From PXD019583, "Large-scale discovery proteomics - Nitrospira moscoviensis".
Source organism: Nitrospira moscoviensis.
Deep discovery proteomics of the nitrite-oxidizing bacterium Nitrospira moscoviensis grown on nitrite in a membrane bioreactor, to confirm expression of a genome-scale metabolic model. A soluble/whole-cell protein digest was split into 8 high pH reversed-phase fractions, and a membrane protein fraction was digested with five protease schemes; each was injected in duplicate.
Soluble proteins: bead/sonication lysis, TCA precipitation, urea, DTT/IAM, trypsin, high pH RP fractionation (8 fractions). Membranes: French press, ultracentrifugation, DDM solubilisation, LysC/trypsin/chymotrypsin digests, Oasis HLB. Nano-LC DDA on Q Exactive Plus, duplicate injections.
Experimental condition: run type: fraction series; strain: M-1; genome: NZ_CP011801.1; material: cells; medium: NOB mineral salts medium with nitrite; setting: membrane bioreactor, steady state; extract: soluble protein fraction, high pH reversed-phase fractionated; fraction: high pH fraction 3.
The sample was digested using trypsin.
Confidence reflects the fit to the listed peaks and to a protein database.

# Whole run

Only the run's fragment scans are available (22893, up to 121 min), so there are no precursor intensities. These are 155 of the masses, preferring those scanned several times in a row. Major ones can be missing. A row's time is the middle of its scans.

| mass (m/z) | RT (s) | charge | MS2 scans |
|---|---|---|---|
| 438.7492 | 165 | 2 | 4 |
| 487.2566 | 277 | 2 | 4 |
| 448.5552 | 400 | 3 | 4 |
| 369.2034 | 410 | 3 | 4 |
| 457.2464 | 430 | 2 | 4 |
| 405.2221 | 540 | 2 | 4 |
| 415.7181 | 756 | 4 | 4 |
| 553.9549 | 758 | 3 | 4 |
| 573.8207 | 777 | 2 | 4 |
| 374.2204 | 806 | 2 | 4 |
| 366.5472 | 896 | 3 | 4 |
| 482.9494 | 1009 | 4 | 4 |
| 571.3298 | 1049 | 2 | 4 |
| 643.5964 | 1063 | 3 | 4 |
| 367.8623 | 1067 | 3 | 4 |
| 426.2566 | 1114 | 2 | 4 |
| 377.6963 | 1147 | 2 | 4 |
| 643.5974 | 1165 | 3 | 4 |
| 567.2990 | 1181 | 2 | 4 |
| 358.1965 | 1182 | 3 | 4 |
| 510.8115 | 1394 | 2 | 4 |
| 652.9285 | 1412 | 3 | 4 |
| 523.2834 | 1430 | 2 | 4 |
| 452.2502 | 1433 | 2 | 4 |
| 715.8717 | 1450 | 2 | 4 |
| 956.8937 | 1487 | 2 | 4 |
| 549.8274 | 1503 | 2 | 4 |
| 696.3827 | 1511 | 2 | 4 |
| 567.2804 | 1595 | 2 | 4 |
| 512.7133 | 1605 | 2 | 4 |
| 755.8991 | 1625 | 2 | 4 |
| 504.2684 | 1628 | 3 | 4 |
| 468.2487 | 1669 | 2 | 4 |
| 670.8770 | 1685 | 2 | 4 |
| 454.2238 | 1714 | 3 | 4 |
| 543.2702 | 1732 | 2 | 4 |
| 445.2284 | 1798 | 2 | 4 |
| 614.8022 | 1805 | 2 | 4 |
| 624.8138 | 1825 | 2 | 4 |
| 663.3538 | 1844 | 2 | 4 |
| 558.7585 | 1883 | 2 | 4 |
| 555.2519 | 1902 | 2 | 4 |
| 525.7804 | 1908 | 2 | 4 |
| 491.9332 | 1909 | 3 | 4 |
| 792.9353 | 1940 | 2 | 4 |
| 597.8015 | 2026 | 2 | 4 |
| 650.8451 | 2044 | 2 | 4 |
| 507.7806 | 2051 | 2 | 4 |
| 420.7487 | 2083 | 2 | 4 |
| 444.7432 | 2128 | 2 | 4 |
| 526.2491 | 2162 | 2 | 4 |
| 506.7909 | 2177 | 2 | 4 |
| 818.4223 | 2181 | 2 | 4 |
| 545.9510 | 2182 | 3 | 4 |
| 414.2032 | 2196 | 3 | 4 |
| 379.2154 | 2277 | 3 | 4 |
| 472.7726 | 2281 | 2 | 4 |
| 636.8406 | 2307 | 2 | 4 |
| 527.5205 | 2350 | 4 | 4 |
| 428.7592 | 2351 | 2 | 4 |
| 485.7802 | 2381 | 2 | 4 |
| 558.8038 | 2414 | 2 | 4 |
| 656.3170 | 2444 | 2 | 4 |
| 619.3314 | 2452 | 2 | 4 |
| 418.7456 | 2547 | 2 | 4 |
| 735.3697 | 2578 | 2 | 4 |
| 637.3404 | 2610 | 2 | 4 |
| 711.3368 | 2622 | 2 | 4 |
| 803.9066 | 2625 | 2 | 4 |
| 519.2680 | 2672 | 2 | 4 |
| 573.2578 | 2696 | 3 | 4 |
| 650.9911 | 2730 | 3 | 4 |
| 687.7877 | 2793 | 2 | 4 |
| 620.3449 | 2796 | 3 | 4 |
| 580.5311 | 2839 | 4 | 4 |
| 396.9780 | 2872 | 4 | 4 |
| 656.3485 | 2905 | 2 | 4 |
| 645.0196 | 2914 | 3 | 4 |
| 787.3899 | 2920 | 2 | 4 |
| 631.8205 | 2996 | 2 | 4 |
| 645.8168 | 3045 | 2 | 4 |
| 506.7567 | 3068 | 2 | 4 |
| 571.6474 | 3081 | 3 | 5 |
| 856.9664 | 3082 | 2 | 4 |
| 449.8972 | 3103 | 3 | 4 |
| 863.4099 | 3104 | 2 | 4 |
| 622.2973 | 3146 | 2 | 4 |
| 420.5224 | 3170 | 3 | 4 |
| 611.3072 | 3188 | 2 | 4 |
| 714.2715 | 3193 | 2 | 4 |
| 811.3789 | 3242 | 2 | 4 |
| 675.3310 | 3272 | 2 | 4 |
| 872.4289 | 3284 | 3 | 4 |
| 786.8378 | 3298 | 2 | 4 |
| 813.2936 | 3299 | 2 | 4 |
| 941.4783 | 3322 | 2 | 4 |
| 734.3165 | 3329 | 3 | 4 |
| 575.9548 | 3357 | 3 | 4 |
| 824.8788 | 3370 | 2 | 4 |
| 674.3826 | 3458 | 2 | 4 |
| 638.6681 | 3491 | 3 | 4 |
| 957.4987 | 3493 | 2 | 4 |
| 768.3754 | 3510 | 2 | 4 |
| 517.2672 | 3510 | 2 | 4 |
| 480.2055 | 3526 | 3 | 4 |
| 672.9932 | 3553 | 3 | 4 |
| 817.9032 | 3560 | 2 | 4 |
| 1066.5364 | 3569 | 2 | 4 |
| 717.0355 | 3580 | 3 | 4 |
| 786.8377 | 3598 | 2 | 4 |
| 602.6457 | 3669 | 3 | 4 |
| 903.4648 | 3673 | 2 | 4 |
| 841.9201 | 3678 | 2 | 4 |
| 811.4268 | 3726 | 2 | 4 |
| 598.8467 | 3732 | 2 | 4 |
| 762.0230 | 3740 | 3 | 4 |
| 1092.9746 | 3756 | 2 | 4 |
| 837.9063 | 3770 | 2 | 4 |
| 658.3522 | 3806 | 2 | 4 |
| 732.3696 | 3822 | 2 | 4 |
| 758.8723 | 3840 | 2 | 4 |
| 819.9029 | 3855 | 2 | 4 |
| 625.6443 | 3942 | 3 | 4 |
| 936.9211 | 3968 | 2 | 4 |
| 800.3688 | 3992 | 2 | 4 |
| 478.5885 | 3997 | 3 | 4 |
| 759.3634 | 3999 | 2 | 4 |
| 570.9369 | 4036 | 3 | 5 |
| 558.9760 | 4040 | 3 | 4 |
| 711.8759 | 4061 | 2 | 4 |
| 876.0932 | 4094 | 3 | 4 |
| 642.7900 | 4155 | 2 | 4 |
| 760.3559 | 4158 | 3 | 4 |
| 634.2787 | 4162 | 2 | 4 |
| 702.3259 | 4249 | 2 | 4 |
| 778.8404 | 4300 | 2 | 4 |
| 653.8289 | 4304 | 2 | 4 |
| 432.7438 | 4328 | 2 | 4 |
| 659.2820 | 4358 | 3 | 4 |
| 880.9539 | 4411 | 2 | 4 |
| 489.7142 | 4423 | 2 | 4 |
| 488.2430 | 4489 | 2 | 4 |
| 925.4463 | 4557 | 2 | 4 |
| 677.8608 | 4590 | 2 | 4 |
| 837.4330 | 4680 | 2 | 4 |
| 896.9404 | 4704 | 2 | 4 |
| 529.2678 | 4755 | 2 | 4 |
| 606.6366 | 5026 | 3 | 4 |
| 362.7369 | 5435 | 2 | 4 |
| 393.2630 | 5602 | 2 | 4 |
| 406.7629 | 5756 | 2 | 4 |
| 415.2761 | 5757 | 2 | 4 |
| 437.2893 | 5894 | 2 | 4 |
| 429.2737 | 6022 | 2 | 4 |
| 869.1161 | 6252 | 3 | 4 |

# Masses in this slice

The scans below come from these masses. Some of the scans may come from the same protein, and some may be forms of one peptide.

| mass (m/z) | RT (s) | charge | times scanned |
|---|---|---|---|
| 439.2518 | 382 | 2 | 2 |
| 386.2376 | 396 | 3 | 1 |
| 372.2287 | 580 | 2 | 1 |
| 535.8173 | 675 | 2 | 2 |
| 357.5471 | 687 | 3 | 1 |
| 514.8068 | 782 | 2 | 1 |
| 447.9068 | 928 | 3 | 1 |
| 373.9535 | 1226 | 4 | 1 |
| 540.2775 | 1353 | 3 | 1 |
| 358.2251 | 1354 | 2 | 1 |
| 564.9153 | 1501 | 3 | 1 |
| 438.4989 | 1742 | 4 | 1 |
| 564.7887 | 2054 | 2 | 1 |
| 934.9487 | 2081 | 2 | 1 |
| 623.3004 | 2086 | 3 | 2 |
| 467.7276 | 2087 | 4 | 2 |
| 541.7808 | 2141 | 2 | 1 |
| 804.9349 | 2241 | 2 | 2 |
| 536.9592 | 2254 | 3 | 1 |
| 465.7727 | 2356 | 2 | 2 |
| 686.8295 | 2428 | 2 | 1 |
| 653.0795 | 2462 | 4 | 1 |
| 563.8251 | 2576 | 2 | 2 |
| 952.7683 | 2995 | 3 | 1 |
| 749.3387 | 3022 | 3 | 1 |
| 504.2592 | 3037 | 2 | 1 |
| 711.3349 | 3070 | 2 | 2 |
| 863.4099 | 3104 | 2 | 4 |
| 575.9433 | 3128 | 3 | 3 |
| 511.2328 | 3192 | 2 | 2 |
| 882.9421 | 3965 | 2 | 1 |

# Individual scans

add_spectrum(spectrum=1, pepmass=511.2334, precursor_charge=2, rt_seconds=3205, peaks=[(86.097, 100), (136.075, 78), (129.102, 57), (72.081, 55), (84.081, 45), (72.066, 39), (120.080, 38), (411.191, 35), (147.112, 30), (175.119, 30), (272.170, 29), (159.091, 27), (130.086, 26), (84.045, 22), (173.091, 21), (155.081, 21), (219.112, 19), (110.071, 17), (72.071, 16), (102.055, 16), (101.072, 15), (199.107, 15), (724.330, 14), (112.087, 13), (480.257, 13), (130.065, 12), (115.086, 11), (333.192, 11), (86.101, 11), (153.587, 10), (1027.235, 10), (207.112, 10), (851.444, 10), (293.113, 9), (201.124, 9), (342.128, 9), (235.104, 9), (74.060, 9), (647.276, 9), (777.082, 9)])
Ion assignments: y1 (147.11) | y2 (333.19) | y3 (480.26) | y5 (724.33) | y6²⁺ (411.19) | y1-H2O (129.10) | y1-NH3 (130.09) | a1 (102.06) | a2 (173.09) | internal PED (342.13) | imm E-H2O (84.05) | imm K-NH3 (84.08) | imm F (120.08) | imm W (159.09)
Best match: EAPEDFWK
Confidence in the match: almost certain
Lower-ranked matches: -

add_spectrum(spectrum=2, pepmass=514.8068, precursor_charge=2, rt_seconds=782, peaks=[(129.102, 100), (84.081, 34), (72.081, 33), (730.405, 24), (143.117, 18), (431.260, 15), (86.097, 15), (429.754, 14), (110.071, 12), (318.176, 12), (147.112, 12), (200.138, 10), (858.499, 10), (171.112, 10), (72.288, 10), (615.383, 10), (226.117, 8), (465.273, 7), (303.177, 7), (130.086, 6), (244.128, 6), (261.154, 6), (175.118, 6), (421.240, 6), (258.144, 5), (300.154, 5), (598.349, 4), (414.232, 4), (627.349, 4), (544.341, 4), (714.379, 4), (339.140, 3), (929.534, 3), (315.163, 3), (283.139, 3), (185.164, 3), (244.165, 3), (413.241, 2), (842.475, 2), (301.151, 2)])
Ion assignments: y1 (147.11) | y2 (261.15) | y3 (318.18) | y4 (431.26) | y5 (544.34) | y6 (615.38) | y7 (730.41) | y8 (858.50) | y8²⁺ (429.75) | y9 (929.53) | y9²⁺ (465.27) | b2 (171.11) | b4 (414.23) | b6 (598.35) | y1-H2O (129.10) | y1-NH3 (130.09) | y2-NH3 (244.13) | y3-NH3 (301.15) | y8-NH3²⁺ (421.24) | a2 (143.12) | internal AK (200.14) | internal DAI (300.15) | internal AKD (315.16) | imm V (72.08) | imm K-NH3 (84.08) | imm L/I (86.10)
Best match: VAKDAILGNK
Confidence in the match: almost certain
Lower-ranked matches: -

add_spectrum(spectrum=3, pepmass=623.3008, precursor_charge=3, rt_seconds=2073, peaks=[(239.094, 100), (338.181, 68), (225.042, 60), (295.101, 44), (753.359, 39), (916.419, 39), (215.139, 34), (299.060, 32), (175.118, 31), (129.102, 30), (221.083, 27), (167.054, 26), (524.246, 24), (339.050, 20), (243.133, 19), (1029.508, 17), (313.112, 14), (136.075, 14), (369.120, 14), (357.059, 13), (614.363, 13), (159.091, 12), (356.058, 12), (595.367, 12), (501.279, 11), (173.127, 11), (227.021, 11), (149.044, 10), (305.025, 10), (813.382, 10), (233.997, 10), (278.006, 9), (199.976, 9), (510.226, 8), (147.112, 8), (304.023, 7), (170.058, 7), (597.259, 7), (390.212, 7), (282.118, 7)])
Ion assignments: y1 (175.12) | y3 (390.21) | y6 (753.36) | y7 (916.42) | y8 (1029.51) | y14²⁺ (813.38) | b2 (243.13) | a2 (215.14) | internal SGH (282.12) | imm Y (136.08)
Best match: LESLDSGHIYPHENTR
Confidence in the match: highly likely
Lower-ranked matches: -

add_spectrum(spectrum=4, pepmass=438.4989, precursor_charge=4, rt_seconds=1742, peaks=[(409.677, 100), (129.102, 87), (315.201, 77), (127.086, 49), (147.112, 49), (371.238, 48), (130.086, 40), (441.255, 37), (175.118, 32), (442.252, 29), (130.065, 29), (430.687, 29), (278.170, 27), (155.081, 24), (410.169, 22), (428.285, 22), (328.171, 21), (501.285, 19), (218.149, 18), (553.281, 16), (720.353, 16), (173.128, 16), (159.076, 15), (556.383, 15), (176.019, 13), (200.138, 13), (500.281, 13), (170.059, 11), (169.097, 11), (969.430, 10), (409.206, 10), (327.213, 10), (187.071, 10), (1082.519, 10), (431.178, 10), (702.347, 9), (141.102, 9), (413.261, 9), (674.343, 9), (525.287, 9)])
Ion assignments: y1 (147.11) | y2 (218.15) | y3 (315.20) | y4 (428.29) | y5 (556.38) | b3 (327.21) | b4 (441.26) | b10 (1082.52) | y1-H2O (129.10) | y1-NH3 (130.09) | y2-H2O (200.14) | a4 (413.26) | internal GRN (328.17)
Best match: IGRNPQTGEEIKIPAK
Confidence in the match: almost certain
Lower-ranked matches: -

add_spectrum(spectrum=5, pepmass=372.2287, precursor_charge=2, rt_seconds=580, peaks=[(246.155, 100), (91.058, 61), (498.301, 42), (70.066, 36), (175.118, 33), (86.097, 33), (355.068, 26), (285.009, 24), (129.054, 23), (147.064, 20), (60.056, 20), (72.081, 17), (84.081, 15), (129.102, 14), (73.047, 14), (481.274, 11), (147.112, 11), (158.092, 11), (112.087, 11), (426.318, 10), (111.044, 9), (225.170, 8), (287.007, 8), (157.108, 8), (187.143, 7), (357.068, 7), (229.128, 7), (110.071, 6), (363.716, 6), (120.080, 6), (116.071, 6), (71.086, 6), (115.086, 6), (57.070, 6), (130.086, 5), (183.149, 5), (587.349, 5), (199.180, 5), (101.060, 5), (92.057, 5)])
Ion assignments: y1 (175.12) | y2 (246.16) | b5 (498.30) | y1-H2O (157.11) | y1-NH3 (158.09) | y2-NH3 (229.13) | b5-NH3 (481.27) | precursor-NH3²⁺ (363.72) | imm K-NH3 (84.08) | imm L/I (86.10) | imm R-NH3 (112.09)
Best match: LKNAAAR
Confidence in the match: more likely than not
Lower-ranked matches: -

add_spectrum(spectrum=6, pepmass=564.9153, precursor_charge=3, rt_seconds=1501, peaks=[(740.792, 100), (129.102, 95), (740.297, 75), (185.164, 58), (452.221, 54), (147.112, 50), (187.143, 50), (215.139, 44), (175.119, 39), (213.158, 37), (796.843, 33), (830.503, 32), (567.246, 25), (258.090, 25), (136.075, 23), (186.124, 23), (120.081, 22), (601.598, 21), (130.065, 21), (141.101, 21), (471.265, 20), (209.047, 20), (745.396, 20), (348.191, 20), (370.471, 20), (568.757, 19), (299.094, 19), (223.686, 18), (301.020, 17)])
Ion assignments: y1 (175.12) | y7²⁺ (452.22) | y9²⁺ (567.25) | y12²⁺ (740.30) | y13²⁺ (796.84) | b2 (213.16) | a2 (185.16) | imm F (120.08)
Best match: VLAC[Carbamidomethyl]DDDGRFAHC[Carbamidomethyl]R as its M+1 isotope
Confidence in the match: highly likely
Lower-ranked matches: -

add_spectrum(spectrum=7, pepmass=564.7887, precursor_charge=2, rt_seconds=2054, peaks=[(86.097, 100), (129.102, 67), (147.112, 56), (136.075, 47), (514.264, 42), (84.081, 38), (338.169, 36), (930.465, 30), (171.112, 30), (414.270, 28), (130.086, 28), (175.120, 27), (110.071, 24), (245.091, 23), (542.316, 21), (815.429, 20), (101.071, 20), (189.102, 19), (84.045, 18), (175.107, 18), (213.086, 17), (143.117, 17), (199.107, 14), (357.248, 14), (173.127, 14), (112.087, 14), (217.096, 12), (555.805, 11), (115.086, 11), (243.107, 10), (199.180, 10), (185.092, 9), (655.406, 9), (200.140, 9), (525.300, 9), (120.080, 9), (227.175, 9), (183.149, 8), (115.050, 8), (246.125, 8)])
Ion assignments: y1 (147.11) | y3 (357.25) | y4 (414.27) | y6 (655.41) | y8 (930.47) | y9²⁺ (514.26) | b2 (199.11) | y1-H2O (129.10) | y1-NH3 (130.09) | y5-NH3 (525.30) | a2 (171.11) | internal PD-CO (185.09) | internal PD (213.09) | imm Q-NH3 (84.05) | imm K-NH3 (84.08) | imm L/I (86.10) | imm Q (101.07)
Best match: TPDC[Carbamidomethyl]LQGPLK
Confidence in the match: almost certain
Lower-ranked matches: -

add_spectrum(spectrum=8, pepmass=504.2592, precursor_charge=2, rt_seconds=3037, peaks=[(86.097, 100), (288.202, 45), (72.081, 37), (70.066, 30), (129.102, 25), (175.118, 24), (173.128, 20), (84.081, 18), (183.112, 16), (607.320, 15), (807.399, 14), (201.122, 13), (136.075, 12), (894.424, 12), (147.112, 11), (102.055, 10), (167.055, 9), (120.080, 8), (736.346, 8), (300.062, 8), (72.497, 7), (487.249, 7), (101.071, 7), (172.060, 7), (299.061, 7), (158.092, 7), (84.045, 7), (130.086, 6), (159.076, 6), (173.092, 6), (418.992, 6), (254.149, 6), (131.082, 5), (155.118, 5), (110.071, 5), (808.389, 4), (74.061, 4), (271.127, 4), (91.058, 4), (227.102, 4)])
Ion assignments: y1 (175.12) | y2 (288.20) | y5 (607.32) | y7 (807.40) | y8 (894.42) | b2 (201.12) | y1-NH3 (158.09) | b2-H2O (183.11) | b3-H2O (254.15) | a2 (173.13) | internal SA-CO (131.08) | internal SA (159.08) | imm E-H2O (84.05) | imm L/I (86.10) | imm E (102.06) | imm F (120.08)
Best match: LSAEGFDIR
Confidence in the match: almost certain
Lower-ranked matches: -

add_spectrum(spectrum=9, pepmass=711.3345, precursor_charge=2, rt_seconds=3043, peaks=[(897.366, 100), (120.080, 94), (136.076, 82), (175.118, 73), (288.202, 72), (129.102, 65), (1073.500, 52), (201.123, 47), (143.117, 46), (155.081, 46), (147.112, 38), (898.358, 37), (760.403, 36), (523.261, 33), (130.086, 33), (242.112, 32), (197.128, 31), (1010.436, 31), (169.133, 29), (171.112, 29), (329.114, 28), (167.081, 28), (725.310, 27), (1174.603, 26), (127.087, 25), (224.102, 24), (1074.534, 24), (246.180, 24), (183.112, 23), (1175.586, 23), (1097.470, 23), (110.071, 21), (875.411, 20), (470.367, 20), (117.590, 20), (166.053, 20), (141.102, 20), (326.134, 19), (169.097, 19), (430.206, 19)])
Ion assignments: y1 (175.12) | y4 (523.26) | y6 (725.31) | y8 (897.37) | y9 (1010.44) | y10 (1097.47) | b2 (171.11) | a2 (143.12) | internal GPS-H2O (224.10) | internal GPS (242.11) | imm F (120.08)
Best match: GIGPSIGDSDFNSR
Confidence in the match: almost certain
Lower-ranked matches: -

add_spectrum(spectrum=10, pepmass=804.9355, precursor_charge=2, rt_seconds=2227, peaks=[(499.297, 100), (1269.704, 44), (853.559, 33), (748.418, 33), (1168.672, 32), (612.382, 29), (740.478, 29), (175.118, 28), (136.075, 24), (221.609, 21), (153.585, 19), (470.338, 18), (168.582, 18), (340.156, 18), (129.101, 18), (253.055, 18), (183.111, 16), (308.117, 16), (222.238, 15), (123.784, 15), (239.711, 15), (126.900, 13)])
Ion assignments: y1 (175.12) | y4 (499.30) | y5 (612.38) | y6 (740.48) | y7 (853.56) | y10 (1168.67) | y11 (1269.70) | b3 (340.16)
Best match: NPQTGEEIKIPAK[Formyl]R
Confidence in the match: highly likely
Lower-ranked matches: -

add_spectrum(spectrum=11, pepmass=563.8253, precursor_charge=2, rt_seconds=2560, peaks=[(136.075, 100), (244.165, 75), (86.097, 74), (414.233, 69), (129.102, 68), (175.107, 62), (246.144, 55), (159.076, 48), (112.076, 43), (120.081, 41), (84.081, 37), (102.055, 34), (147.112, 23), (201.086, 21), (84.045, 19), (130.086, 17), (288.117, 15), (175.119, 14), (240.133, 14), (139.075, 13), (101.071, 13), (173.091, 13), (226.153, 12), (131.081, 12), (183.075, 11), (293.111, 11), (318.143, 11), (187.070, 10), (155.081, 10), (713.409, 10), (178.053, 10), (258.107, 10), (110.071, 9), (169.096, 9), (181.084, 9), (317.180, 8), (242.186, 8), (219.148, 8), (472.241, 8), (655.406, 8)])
Ion assignments: y1 (147.11) | y2 (244.17) | y6 (655.41) | b4 (472.24) | y1-H2O (129.10) | y1-NH3 (130.09) | y2-H2O (226.15) | a1 (101.07) | imm E-H2O (84.05) | imm K-NH3 (84.08) | imm L/I (86.10) | imm E (102.06)
Best match: QTLELANIPK
Confidence in the match: highly likely
Lower-ranked matches: -

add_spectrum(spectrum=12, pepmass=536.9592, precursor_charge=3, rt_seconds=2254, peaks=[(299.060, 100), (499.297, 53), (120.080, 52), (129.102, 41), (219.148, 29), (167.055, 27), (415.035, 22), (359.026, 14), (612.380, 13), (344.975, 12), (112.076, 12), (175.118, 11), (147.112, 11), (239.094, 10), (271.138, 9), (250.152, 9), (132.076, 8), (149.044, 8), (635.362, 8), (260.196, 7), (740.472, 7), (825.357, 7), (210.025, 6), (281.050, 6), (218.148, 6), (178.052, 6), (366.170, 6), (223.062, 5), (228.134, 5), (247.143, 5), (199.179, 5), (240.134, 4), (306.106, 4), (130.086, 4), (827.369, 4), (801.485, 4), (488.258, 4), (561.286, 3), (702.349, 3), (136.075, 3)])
Ion assignments: y1 (175.12) | y4 (499.30) | y4²⁺ (250.15) | y5 (612.38) | y6 (740.47) | y11²⁺ (635.36)
Best match: NPQTGEEIKIPAK[Formyl]R
Confidence in the match: about even
Lower-ranked matches: -

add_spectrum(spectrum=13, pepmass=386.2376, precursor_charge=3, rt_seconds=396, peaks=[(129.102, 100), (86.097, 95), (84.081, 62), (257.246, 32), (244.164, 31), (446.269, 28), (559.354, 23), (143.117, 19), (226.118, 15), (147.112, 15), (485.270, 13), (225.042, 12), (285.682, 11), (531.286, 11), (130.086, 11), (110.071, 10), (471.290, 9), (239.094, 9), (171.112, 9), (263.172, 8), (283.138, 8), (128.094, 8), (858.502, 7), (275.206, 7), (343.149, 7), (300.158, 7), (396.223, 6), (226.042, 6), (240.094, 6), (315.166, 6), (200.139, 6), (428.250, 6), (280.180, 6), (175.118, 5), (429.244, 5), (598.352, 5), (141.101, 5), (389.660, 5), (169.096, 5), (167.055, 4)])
Compared with scan 2, this peptide measures about 128.09 Da heavier. The peaks in common include that scan's b2, b6 and y1. Shifted by that mass: scan 2's y3 to 446.27 (y4 here), y4 to 559.35 (y5 here), y7 to 858.50 (y8 here).
Ion assignments: y1 (147.11) | y2 (275.21) | y4 (446.27) | y5 (559.35) | y5²⁺ (280.18) | y8 (858.50) | b2 (171.11) | b5 (485.27) | b6 (598.35) | y1-H2O (129.10) | y1-NH3 (130.09) | y4-NH3 (429.24) | b3-H2O²⁺ (141.10) | b4-H2O (396.22) | a2 (143.12) | internal AKD (315.17) | internal KDAI (428.25) | imm K-NH3 (84.08) | imm L/I (86.10)
Best match: VAKDAILGNKK
Confidence in the match: almost certain
Lower-ranked matches: -

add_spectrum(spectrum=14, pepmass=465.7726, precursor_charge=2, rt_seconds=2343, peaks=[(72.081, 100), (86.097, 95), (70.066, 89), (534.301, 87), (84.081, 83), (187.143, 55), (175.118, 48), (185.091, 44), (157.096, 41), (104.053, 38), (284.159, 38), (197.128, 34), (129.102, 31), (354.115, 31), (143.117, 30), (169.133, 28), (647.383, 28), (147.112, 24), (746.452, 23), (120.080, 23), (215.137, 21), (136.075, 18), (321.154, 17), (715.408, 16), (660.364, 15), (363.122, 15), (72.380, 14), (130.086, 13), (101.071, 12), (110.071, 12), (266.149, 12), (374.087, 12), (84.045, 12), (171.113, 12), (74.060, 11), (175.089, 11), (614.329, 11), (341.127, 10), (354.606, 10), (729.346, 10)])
Ion assignments: y1 (175.12) | y4 (534.30) | y5 (647.38) | y6 (746.45) | b2 (185.09) | b3 (284.16) | y2-NH3 (321.15) | b3-H2O (266.15) | a2 (157.10) | internal PV-CO (169.13) | internal PV (197.13) | imm P (70.07) | imm V (72.08) | imm L/I (86.10) | imm Y (136.08)
Best match: SPVLPVYR
Confidence in the match: almost certain
Lower-ranked matches: -

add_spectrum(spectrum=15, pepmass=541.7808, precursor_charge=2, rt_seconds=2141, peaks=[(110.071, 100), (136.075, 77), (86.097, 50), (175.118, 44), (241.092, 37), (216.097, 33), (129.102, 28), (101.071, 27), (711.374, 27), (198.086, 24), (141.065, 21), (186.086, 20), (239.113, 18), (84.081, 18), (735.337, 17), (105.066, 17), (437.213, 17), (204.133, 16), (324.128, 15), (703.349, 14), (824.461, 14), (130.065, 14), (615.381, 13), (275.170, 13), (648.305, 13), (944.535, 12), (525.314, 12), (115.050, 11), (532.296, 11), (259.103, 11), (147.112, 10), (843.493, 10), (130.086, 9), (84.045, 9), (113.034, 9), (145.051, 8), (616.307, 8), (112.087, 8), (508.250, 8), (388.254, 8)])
Ion assignments: y1 (147.11) | y2 (204.13) | y3 (275.17) | y4 (388.25) | y5 (525.31) | y7 (711.37) | y8 (824.46) | b2 (259.10) | y1-H2O (129.10) | y1-NH3 (130.09) | b2-H2O (241.09) | internal ADH (324.13) | internal IADH (437.21) | imm Q-NH3 (84.05) | imm K-NH3 (84.08) | imm L/I (86.10) | imm Q (101.07) | imm H (110.07)
Best match: [Carbamyl]-SQIADHLAGK
Confidence in the match: highly likely
Lower-ranked matches: -

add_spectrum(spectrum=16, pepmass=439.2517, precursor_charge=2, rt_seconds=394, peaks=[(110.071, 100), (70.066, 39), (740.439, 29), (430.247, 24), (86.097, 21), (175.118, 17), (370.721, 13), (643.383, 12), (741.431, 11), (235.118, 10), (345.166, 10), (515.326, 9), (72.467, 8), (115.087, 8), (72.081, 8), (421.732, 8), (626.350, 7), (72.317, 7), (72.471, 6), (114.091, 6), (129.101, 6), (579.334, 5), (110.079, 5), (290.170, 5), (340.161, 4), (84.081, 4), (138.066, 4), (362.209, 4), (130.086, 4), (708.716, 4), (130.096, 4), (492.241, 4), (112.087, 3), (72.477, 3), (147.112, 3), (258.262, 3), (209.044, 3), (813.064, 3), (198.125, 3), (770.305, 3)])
Ion assignments: y1 (175.12) | y4 (515.33) | y5 (643.38) | y6 (740.44) | y6²⁺ (370.72) | b2 (235.12) | y5-NH3 (626.35) | y6-NH3²⁺ (362.21) | b3-H2O (345.17) | precursor-H2O²⁺ (430.25) | internal PQN (340.16) | imm P (70.07) | imm L/I (86.10) | imm H (110.07) | imm R-NH3 (112.09)
Best match: HPQNIIR
Confidence in the match: almost certain
Lower-ranked matches: -

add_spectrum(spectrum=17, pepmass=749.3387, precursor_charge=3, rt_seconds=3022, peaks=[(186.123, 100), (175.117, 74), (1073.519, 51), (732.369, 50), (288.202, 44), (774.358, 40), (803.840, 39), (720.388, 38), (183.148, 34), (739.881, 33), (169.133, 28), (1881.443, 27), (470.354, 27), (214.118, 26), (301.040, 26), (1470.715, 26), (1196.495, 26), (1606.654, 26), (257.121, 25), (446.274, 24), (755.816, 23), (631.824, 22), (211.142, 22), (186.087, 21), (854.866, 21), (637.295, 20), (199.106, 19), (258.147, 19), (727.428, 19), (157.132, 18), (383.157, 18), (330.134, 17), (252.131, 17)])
Ion assignments: y1 (175.12) | y5 (637.30) | y6 (774.36) | y9 (1196.50) | y13 (1606.65) | y13²⁺ (803.84) | b2 (214.12) | a2 (186.12)
Best match: NVDPLTPNAQFC[Carbamidomethyl]DHGNQYR
Confidence in the match: highly likely
Lower-ranked matches: -

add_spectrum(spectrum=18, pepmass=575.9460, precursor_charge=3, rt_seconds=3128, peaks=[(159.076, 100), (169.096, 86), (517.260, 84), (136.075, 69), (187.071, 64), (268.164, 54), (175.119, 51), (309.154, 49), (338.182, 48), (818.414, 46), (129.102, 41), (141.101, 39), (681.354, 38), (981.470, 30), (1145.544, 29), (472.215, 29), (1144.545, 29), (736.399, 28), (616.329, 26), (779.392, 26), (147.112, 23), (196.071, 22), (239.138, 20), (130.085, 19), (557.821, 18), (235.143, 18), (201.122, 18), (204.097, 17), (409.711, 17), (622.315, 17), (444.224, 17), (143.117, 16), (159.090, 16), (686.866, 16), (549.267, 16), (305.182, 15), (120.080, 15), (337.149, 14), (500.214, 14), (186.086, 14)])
Ion assignments: y1 (175.12) | y2 (338.18) | y5 (681.35) | y6 (818.41) | y6²⁺ (409.71) | y7 (981.47) | y8 (1144.55) | y9²⁺ (622.32) | b2 (187.07) | a2 (159.08) | internal PAV (268.16) | imm Y (136.08) | y8+i (1145.54)
Best match: DAQPAVYYHTIEYR
Confidence in the match: almost certain
Lower-ranked matches: -

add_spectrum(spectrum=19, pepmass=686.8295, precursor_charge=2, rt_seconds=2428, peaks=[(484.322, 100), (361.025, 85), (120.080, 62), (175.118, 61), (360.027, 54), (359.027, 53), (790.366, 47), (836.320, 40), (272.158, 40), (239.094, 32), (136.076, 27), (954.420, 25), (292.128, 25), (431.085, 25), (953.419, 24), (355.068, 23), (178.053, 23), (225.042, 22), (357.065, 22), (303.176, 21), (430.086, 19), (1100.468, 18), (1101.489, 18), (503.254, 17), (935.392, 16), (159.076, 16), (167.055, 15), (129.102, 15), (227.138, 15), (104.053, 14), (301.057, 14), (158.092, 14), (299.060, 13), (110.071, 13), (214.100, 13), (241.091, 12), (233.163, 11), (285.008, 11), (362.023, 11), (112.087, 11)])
Ion assignments: y1 (175.12) | y2 (303.18) | y4 (503.25) | y7 (790.37) | y8 (953.42) | b2 (159.08) | b3 (272.16) | y1-NH3 (158.09) | imm R-NH3 (112.09) | imm F (120.08) | imm Y (136.08) | y8+i (954.42)
Best match: SAIFYGTEAEQR as its M+1 isotope
Confidence in the match: almost certain
Lower-ranked matches: -

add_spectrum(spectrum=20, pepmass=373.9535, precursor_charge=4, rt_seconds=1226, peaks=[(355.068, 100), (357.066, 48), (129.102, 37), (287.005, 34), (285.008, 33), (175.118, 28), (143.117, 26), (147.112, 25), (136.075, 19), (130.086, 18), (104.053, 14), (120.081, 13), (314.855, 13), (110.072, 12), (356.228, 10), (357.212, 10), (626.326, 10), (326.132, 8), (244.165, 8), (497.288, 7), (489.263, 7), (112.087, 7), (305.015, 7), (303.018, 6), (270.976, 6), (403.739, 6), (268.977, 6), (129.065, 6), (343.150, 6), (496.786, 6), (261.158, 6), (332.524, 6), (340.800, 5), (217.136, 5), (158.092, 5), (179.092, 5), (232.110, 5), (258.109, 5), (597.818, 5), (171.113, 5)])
Ion assignments: y1 (175.12) | y7²⁺ (403.74) | y9²⁺ (496.79) | y11²⁺ (597.82) | y12²⁺ (626.33) | b2 (171.11) | y1-NH3 (158.09) | a2 (143.12) | imm H (110.07) | imm R-NH3 (112.09)
Best match: AVAGSDSVGRPHIAR
Confidence in the match: highly likely
Lower-ranked matches: -

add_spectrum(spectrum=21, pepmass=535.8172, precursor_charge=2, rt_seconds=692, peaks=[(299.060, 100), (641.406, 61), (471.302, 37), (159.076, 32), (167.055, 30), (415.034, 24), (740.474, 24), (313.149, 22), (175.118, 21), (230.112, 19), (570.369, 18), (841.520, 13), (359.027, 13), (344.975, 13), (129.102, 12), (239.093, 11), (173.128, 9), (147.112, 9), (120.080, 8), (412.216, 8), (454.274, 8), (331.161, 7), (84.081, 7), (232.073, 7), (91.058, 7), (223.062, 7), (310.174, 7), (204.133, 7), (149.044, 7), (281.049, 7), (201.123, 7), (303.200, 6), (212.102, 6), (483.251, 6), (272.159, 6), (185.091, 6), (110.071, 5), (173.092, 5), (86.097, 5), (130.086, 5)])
Ion assignments: y1 (175.12) | y4 (471.30) | y5 (570.37) | y6 (641.41) | y7 (740.47) | y8 (841.52) | b2 (159.08) | b3 (230.11) | b4 (331.16) | y4-NH3 (454.27) | b3-H2O (212.10) | b4-H2O (313.15) | b5-H2O (412.22) | b6-H2O (483.25) | internal AT (173.09) | internal TV-CO (173.13) | internal TV (201.12) | internal ATV (272.16) | imm K-NH3 (84.08)
Best match: TGATVAVPAKR
Confidence in the match: almost certain
Lower-ranked matches: -

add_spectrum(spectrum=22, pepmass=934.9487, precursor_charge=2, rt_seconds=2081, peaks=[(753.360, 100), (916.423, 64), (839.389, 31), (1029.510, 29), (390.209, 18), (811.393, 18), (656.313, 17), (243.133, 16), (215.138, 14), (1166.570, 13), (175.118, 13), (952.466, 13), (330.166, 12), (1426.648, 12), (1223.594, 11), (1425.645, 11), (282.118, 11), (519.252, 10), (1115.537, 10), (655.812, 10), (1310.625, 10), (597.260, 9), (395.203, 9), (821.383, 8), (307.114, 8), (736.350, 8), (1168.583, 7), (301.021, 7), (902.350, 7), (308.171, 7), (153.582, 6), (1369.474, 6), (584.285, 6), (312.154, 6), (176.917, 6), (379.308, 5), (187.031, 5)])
Ion assignments: y1 (175.12) | y3 (390.21) | y4 (519.25) | y5 (656.31) | y6 (753.36) | y7 (916.42) | y8 (1029.51) | y9 (1166.57) | y10 (1223.59) | y11 (1310.63) | y11²⁺ (655.81) | y12 (1425.65) | b2 (243.13) | b3 (330.17) | b8 (839.39) | b9 (952.47) | b10 (1115.54) | b3-H2O (312.15) | b8-H2O (821.38) | a2 (215.14) | a8 (811.39) | internal SGH (282.12) | internal GHI (308.17) | internal SGHI (395.20) | y12+i (1426.65)
Best match: LESLDSGHIYPHENTR as its M+1 isotope
Confidence in the match: almost certain
Lower-ranked matches: -

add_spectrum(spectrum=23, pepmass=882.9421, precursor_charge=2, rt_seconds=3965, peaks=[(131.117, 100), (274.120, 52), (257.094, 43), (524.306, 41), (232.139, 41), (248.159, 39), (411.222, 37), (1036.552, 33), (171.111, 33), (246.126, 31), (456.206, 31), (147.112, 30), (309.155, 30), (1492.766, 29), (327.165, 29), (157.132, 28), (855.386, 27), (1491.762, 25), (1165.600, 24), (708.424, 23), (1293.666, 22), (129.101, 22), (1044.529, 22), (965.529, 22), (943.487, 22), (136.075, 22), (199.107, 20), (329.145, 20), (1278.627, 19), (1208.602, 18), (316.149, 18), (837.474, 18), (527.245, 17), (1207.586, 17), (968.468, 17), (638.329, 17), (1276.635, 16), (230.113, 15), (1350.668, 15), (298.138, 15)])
Ion assignments: y1 (147.11) | y2 (248.16) | y3 (411.22) | y4 (524.31) | y6 (708.42) | y7 (837.47) | y8 (965.53) | y9 (1036.55) | y10 (1165.60) | y11 (1293.67) | y13 (1491.76) | b2 (274.12) | y1-H2O (129.10) | y11-NH3 (1276.64) | y11-H2O²⁺ (638.33) | a2 (246.13) | internal PT-CO (171.11) | internal PT (199.11) | internal TQ (230.11) | internal PTQ-H2O (309.16) | internal PTQ (327.17) | internal QEA (329.15) | internal PTQE (456.21) | internal PTQEA (527.25) | imm Y (136.08) | y13+i (1492.77)
Best match: LC[Carbamidomethyl]PTQEAQEAILYTK
Confidence in the match: almost certain
Lower-ranked matches: -
Probably mixed in: VTDVAAYTGSPEILDGR, 2+, precursor 882.44. Ions: y2 (232.14) | b3 (316.15) | y10 (1044.53) | y11 (1207.59) | y12 (1278.63)

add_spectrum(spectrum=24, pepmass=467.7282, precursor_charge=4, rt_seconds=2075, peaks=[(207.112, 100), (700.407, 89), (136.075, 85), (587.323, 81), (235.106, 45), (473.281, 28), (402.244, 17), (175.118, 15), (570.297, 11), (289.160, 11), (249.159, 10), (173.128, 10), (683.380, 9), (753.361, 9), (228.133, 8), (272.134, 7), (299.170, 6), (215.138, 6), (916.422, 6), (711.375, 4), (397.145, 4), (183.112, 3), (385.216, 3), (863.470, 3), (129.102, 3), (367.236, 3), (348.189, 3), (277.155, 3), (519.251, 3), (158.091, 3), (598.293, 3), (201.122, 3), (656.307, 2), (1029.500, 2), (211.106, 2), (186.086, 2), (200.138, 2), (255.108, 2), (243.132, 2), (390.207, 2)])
Same neutral mass as scan 3, in a different charge state and at about the same time. Shared peaks include scan 3's b2, y1, y3, y6, y7 and y8.
Ion assignments: y1 (175.12) | y3 (390.21) | y4 (519.25) | y5 (656.31) | y6 (753.36) | y7 (916.42) | y8 (1029.50) | b2 (243.13) | y1-NH3 (158.09) | a2 (215.14) | internal DSGH (397.15) | imm Y (136.08)
Best match: LESLDSGHIYPHENTR
Confidence in the match: almost certain
Lower-ranked matches: -
Probably mixed in: AYLNALNR, 2+, precursor 467.76. Ions: b2 (235.11) | y2 (289.16) | b3 (348.19) | y3 (402.24) | y4 (473.28) | y5 (587.32) | y6 (700.41) | y7 (863.47)

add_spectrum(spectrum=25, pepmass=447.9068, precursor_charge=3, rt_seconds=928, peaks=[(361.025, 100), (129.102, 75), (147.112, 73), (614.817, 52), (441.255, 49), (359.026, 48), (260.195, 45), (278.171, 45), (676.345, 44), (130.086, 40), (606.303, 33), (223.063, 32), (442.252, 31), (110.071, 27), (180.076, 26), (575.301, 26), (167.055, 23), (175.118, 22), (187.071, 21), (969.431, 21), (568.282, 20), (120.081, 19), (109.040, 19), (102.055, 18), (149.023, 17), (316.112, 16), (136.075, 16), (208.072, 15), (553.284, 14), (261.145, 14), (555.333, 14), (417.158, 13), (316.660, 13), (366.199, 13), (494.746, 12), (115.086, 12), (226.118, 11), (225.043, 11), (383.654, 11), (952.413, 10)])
Ion assignments: y1 (147.11) | y2 (260.20) | y5 (575.30) | y6 (676.35) | y11²⁺ (614.82) | b4 (441.26) | y1-H2O (129.10) | y1-NH3 (130.09) | y11-NH3²⁺ (606.30) | b5-NH3²⁺ (261.15) | internal GEE (316.11) | internal TGEE (417.16) | imm E (102.06)
Best match: IGRNPQTGEEIK
Confidence in the match: almost certain
Lower-ranked matches: -

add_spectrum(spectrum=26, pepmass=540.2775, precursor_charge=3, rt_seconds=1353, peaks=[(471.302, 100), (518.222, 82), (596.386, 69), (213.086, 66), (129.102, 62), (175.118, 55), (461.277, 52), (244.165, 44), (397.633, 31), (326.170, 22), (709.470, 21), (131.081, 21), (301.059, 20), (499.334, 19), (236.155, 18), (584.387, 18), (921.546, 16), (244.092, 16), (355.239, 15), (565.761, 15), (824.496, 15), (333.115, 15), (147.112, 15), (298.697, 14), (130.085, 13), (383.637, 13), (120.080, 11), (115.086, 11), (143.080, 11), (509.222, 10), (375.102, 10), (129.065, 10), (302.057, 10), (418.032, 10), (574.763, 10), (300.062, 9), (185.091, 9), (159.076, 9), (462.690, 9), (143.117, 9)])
Ion assignments: y1 (175.12) | y4 (471.30) | y4²⁺ (236.16) | y5 (584.39) | b9²⁺ (518.22) | b10²⁺ (574.76) | b9-H2O²⁺ (509.22) | b10-H2O²⁺ (565.76)
Best match: NPQTGEEIKIPAKR and a calcium ion in place of two protons (+37.947 Da), position not fixed by the fragments
Confidence in the match: less likely
Lower-ranked matches: -

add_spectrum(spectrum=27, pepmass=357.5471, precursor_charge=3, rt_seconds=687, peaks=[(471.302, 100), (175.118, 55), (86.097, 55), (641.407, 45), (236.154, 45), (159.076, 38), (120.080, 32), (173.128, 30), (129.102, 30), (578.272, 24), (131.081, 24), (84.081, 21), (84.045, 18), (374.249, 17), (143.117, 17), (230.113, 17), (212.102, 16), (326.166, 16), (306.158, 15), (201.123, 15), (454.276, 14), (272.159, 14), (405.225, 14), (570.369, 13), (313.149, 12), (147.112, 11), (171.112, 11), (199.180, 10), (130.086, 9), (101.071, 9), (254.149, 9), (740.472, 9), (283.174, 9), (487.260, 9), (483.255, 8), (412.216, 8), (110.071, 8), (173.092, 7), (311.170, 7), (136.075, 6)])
The same neutral mass as scan 21, at another charge and at about the same time. The peaks in common include scan 21's b2, b3, y1, y4, y5, y6 and y7.
Ion assignments: y1 (175.12) | y3 (374.25) | y4 (471.30) | y4²⁺ (236.15) | y5 (570.37) | y6 (641.41) | y7 (740.47) | b2 (159.08) | b3 (230.11) | y4-NH3 (454.28) | b3-H2O (212.10) | b4-H2O (313.15) | b5-H2O (412.22) | b6-H2O (483.26) | a2 (131.08) | internal VA-CO (143.12) | internal VA (171.11) | internal AT (173.09) | internal TV-CO (173.13) | internal TV (201.12) | internal ATV-H2O (254.15) | internal ATV (272.16) | imm K-NH3 (84.08)
Best match: TGATVAVPAKR
Confidence in the match: almost certain
Lower-ranked matches: -

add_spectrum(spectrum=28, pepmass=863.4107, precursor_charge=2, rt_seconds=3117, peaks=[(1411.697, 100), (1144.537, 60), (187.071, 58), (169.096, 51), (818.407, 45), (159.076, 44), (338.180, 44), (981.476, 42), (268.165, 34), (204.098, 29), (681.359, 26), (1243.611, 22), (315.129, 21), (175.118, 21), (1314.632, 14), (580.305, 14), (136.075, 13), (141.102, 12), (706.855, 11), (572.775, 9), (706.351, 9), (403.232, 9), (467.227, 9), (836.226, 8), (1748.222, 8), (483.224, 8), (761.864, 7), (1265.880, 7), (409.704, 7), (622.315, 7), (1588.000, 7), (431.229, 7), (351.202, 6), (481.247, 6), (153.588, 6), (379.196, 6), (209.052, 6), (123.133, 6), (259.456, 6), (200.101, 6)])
The same neutral mass as scan 18, in a different charge state and at about the same time. Shared peaks include scan 18's b2, y1, y2, y5, y6, y7, y8 and y9²⁺.
Ion assignments: y1 (175.12) | y2 (338.18) | y3 (467.23) | y4 (580.31) | y5 (681.36) | y6 (818.41) | y7 (981.48) | y8 (1144.54) | y8²⁺ (572.78) | y9 (1243.61) | y9²⁺ (622.32) | y10 (1314.63) | y11 (1411.70) | y11²⁺ (706.35) | b2 (187.07) | b3 (315.13) | b5 (483.22) | y12-NH3²⁺ (761.86) | a2 (159.08) | internal PA-CO (141.10) | internal PA (169.10) | internal AQ (200.10) | internal PAV (268.17) | internal PAVY (431.23) | imm Y (136.08) | y11²⁺+i (706.86)
Best match: DAQPAVYYHTIEYR
Confidence in the match: almost certain
Lower-ranked matches: -

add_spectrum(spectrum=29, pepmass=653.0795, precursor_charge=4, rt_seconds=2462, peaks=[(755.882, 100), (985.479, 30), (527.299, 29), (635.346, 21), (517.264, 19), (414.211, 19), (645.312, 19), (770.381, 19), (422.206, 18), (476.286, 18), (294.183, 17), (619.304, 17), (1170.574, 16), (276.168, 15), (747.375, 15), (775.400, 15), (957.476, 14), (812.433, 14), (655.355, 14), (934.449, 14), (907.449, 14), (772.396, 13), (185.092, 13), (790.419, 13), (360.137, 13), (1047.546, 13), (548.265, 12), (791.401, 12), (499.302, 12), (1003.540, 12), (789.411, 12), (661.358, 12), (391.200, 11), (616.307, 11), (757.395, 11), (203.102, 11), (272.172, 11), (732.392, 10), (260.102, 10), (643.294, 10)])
Ion assignments: y4 (476.29) | y7 (790.42) | y11 (1170.57) | y14²⁺ (755.88) | y15²⁺ (812.43) | y20³⁺ (732.39) | b4 (414.21) | b5 (527.30) | b6 (655.36) | b7 (770.38) | b9 (985.48) | y7-H2O (772.40) | y14-NH3²⁺ (747.38) | a5 (499.30) | a9 (957.48) | internal PS (185.09)
Best match: RGEAIQDSQIPSRPGPEAQDTSIR as its M+1 isotope
Confidence in the match: highly likely
Lower-ranked matches: -

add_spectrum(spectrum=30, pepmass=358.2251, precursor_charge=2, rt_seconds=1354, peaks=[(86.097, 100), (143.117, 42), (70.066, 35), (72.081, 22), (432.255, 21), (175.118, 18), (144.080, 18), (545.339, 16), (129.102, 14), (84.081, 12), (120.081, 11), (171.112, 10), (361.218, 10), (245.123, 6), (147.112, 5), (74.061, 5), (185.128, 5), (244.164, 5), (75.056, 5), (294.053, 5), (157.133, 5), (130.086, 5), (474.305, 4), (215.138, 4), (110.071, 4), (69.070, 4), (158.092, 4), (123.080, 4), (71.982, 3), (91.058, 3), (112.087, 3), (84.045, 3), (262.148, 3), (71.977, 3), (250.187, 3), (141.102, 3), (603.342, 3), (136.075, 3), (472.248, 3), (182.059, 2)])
Ion assignments: y1 (175.12) | y2 (262.15) | y3 (361.22) | y4 (432.26) | y5 (545.34) | b2 (171.11) | y1-NH3 (158.09) | y2-NH3 (245.12) | a2 (143.12) | internal IA-CO (157.13) | internal IA (185.13) | imm V (72.08) | imm L/I (86.10) | imm R-NH3 (112.09)
Best match: GIIAVSR
Confidence in the match: almost certain
Lower-ranked matches: -

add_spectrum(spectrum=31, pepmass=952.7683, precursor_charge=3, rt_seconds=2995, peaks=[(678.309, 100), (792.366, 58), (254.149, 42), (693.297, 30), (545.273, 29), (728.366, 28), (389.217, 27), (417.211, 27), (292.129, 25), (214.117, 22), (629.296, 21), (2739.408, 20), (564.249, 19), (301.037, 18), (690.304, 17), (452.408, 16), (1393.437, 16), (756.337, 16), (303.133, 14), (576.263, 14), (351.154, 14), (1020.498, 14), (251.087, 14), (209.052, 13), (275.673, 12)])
Ion assignments: none made
Best match: unidentified

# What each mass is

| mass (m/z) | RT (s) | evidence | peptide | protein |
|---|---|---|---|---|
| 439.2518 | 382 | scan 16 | HPQNIIR | DUF1015 domain-containing protein (A0A0K2GH05) |
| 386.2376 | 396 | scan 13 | VAKDAILGNKK | hupB |
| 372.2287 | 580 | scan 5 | LKNAAAR (uncertain) | trpH, if the peptide is right |
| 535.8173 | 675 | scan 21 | TGATVAVPAKR | ihfB |
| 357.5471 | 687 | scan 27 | TGATVAVPAKR | ihfB |
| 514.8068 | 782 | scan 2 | VAKDAILGNK | hupB |
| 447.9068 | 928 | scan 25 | IGRNPQTGEEIK | hupB |
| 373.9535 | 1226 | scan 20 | AVAGSDSVGRPHIAR | trpH |
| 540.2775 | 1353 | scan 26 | NPQTGEEIKIPAKR + a calcium ion in place of two protons (+37.947 Da) (site open) (only a guess) | hupB, if the peptide is right |
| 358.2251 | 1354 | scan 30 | GIIAVSR | Putative Inositol-phosphate phosphatase (A0A0K2GJQ6) |
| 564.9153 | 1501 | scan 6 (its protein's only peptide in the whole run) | VLAC[Carbamidomethyl]DDDGRFAHC[Carbamidomethyl]R as its M+1 isotope | PilZ domain-containing protein (A0A0K2G6N1) (rests on one peptide) |
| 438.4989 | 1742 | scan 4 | IGRNPQTGEEIKIPAK | hupB |
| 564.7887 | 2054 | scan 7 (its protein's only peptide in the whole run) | TPDC[Carbamidomethyl]LQGPLK | Uncharacterized protein (A0A0K2GES9) (rests on one peptide) |
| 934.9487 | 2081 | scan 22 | LESLDSGHIYPHENTR as its M+1 isotope | DUF1015 domain-containing protein (A0A0K2GH05) |
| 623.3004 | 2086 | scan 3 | LESLDSGHIYPHENTR | DUF1015 domain-containing protein (A0A0K2GH05) |
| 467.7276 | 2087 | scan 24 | LESLDSGHIYPHENTR | DUF1015 domain-containing protein (A0A0K2GH05) |
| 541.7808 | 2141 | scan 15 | [Carbamyl]-SQIADHLAGK | hupB |
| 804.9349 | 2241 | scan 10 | NPQTGEEIKIPAK[Formyl]R | hupB |
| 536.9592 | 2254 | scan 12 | NPQTGEEIKIPAK[Formyl]R (only a guess) | hupB, if the peptide is right |
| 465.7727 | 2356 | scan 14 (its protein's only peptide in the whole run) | SPVLPVYR | PepSY domain-containing protein (A0A0K2GAZ8) (rests on one peptide) |
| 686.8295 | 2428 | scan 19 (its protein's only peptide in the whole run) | SAIFYGTEAEQR as its M+1 isotope | msrA (rests on one peptide) |
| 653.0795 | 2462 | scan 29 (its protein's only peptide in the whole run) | RGEAIQDSQIPSRPGPEAQDTSIR as its M+1 isotope | Uncharacterized protein (A0A0K2G868) (rests on one peptide) |
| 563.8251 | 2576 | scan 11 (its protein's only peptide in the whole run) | QTLELANIPK | Anti-sigma factor antagonist (A0A0K2GC64) (rests on one peptide) |
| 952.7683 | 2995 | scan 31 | unlabelled | - |
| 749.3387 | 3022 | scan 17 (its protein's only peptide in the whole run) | NVDPLTPNAQFC[Carbamidomethyl]DHGNQYR | msrA (rests on one peptide) |
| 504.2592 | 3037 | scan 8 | LSAEGFDIR | Putative Inositol-phosphate phosphatase (A0A0K2GJQ6) |
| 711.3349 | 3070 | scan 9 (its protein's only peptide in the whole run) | GIGPSIGDSDFNSR | Uncharacterized protein (A0A0K2G868) (rests on one peptide) |
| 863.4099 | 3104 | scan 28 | DAQPAVYYHTIEYR | DUF1015 domain-containing protein (A0A0K2GH05) |
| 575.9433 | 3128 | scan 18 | DAQPAVYYHTIEYR | DUF1015 domain-containing protein (A0A0K2GH05) |
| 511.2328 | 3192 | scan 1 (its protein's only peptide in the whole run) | EAPEDFWK | Antitoxin FitA-like ribbon-helix-helix domain-containing protein (A0A0K2GEA6) (rests on one peptide) |
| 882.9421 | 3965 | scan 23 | LC[Carbamidomethyl]PTQEAQEAILYTK | DUF1015 domain-containing protein (A0A0K2GH05) |

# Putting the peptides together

- Scans 2, 4, 10, 13, 15 and 25: 6 peptides of Viral histone-like protein (hupB, A0A0K2GIF8). These scans cover residues 8-17, 61-77 and 86-96 of its 96 residues. Scans 12 and 26 may belong here too.
- Scans 3, 16, 18, 22, 23, 24 and 28: 4 peptides of DUF1015 domain-containing protein (NITMOv2_3738, A0A0K2GH05). These scans cover residues 43-49, 85-98, 120-135 and 366-380 of its 440 residues.
- Scans 8 and 30: 2 peptides of Putative Inositol-phosphate phosphatase (NITMOv2_4820, A0A0K2GJQ6). These scans cover residues 24-32 and 240-246 of its 262 residues.
- Scans 9 and 29: 2 peptides of Uncharacterized protein (NITMOv2_0613, A0A0K2G868). These scans cover residues 297-320 and 343-356 of its 358 residues.
- Scans 17 and 19: 2 peptides of Peptide methionine sulfoxide reductase MsrA (msrA, A0A0K2GK10). These scans cover residues 109-139 of its 206 residues.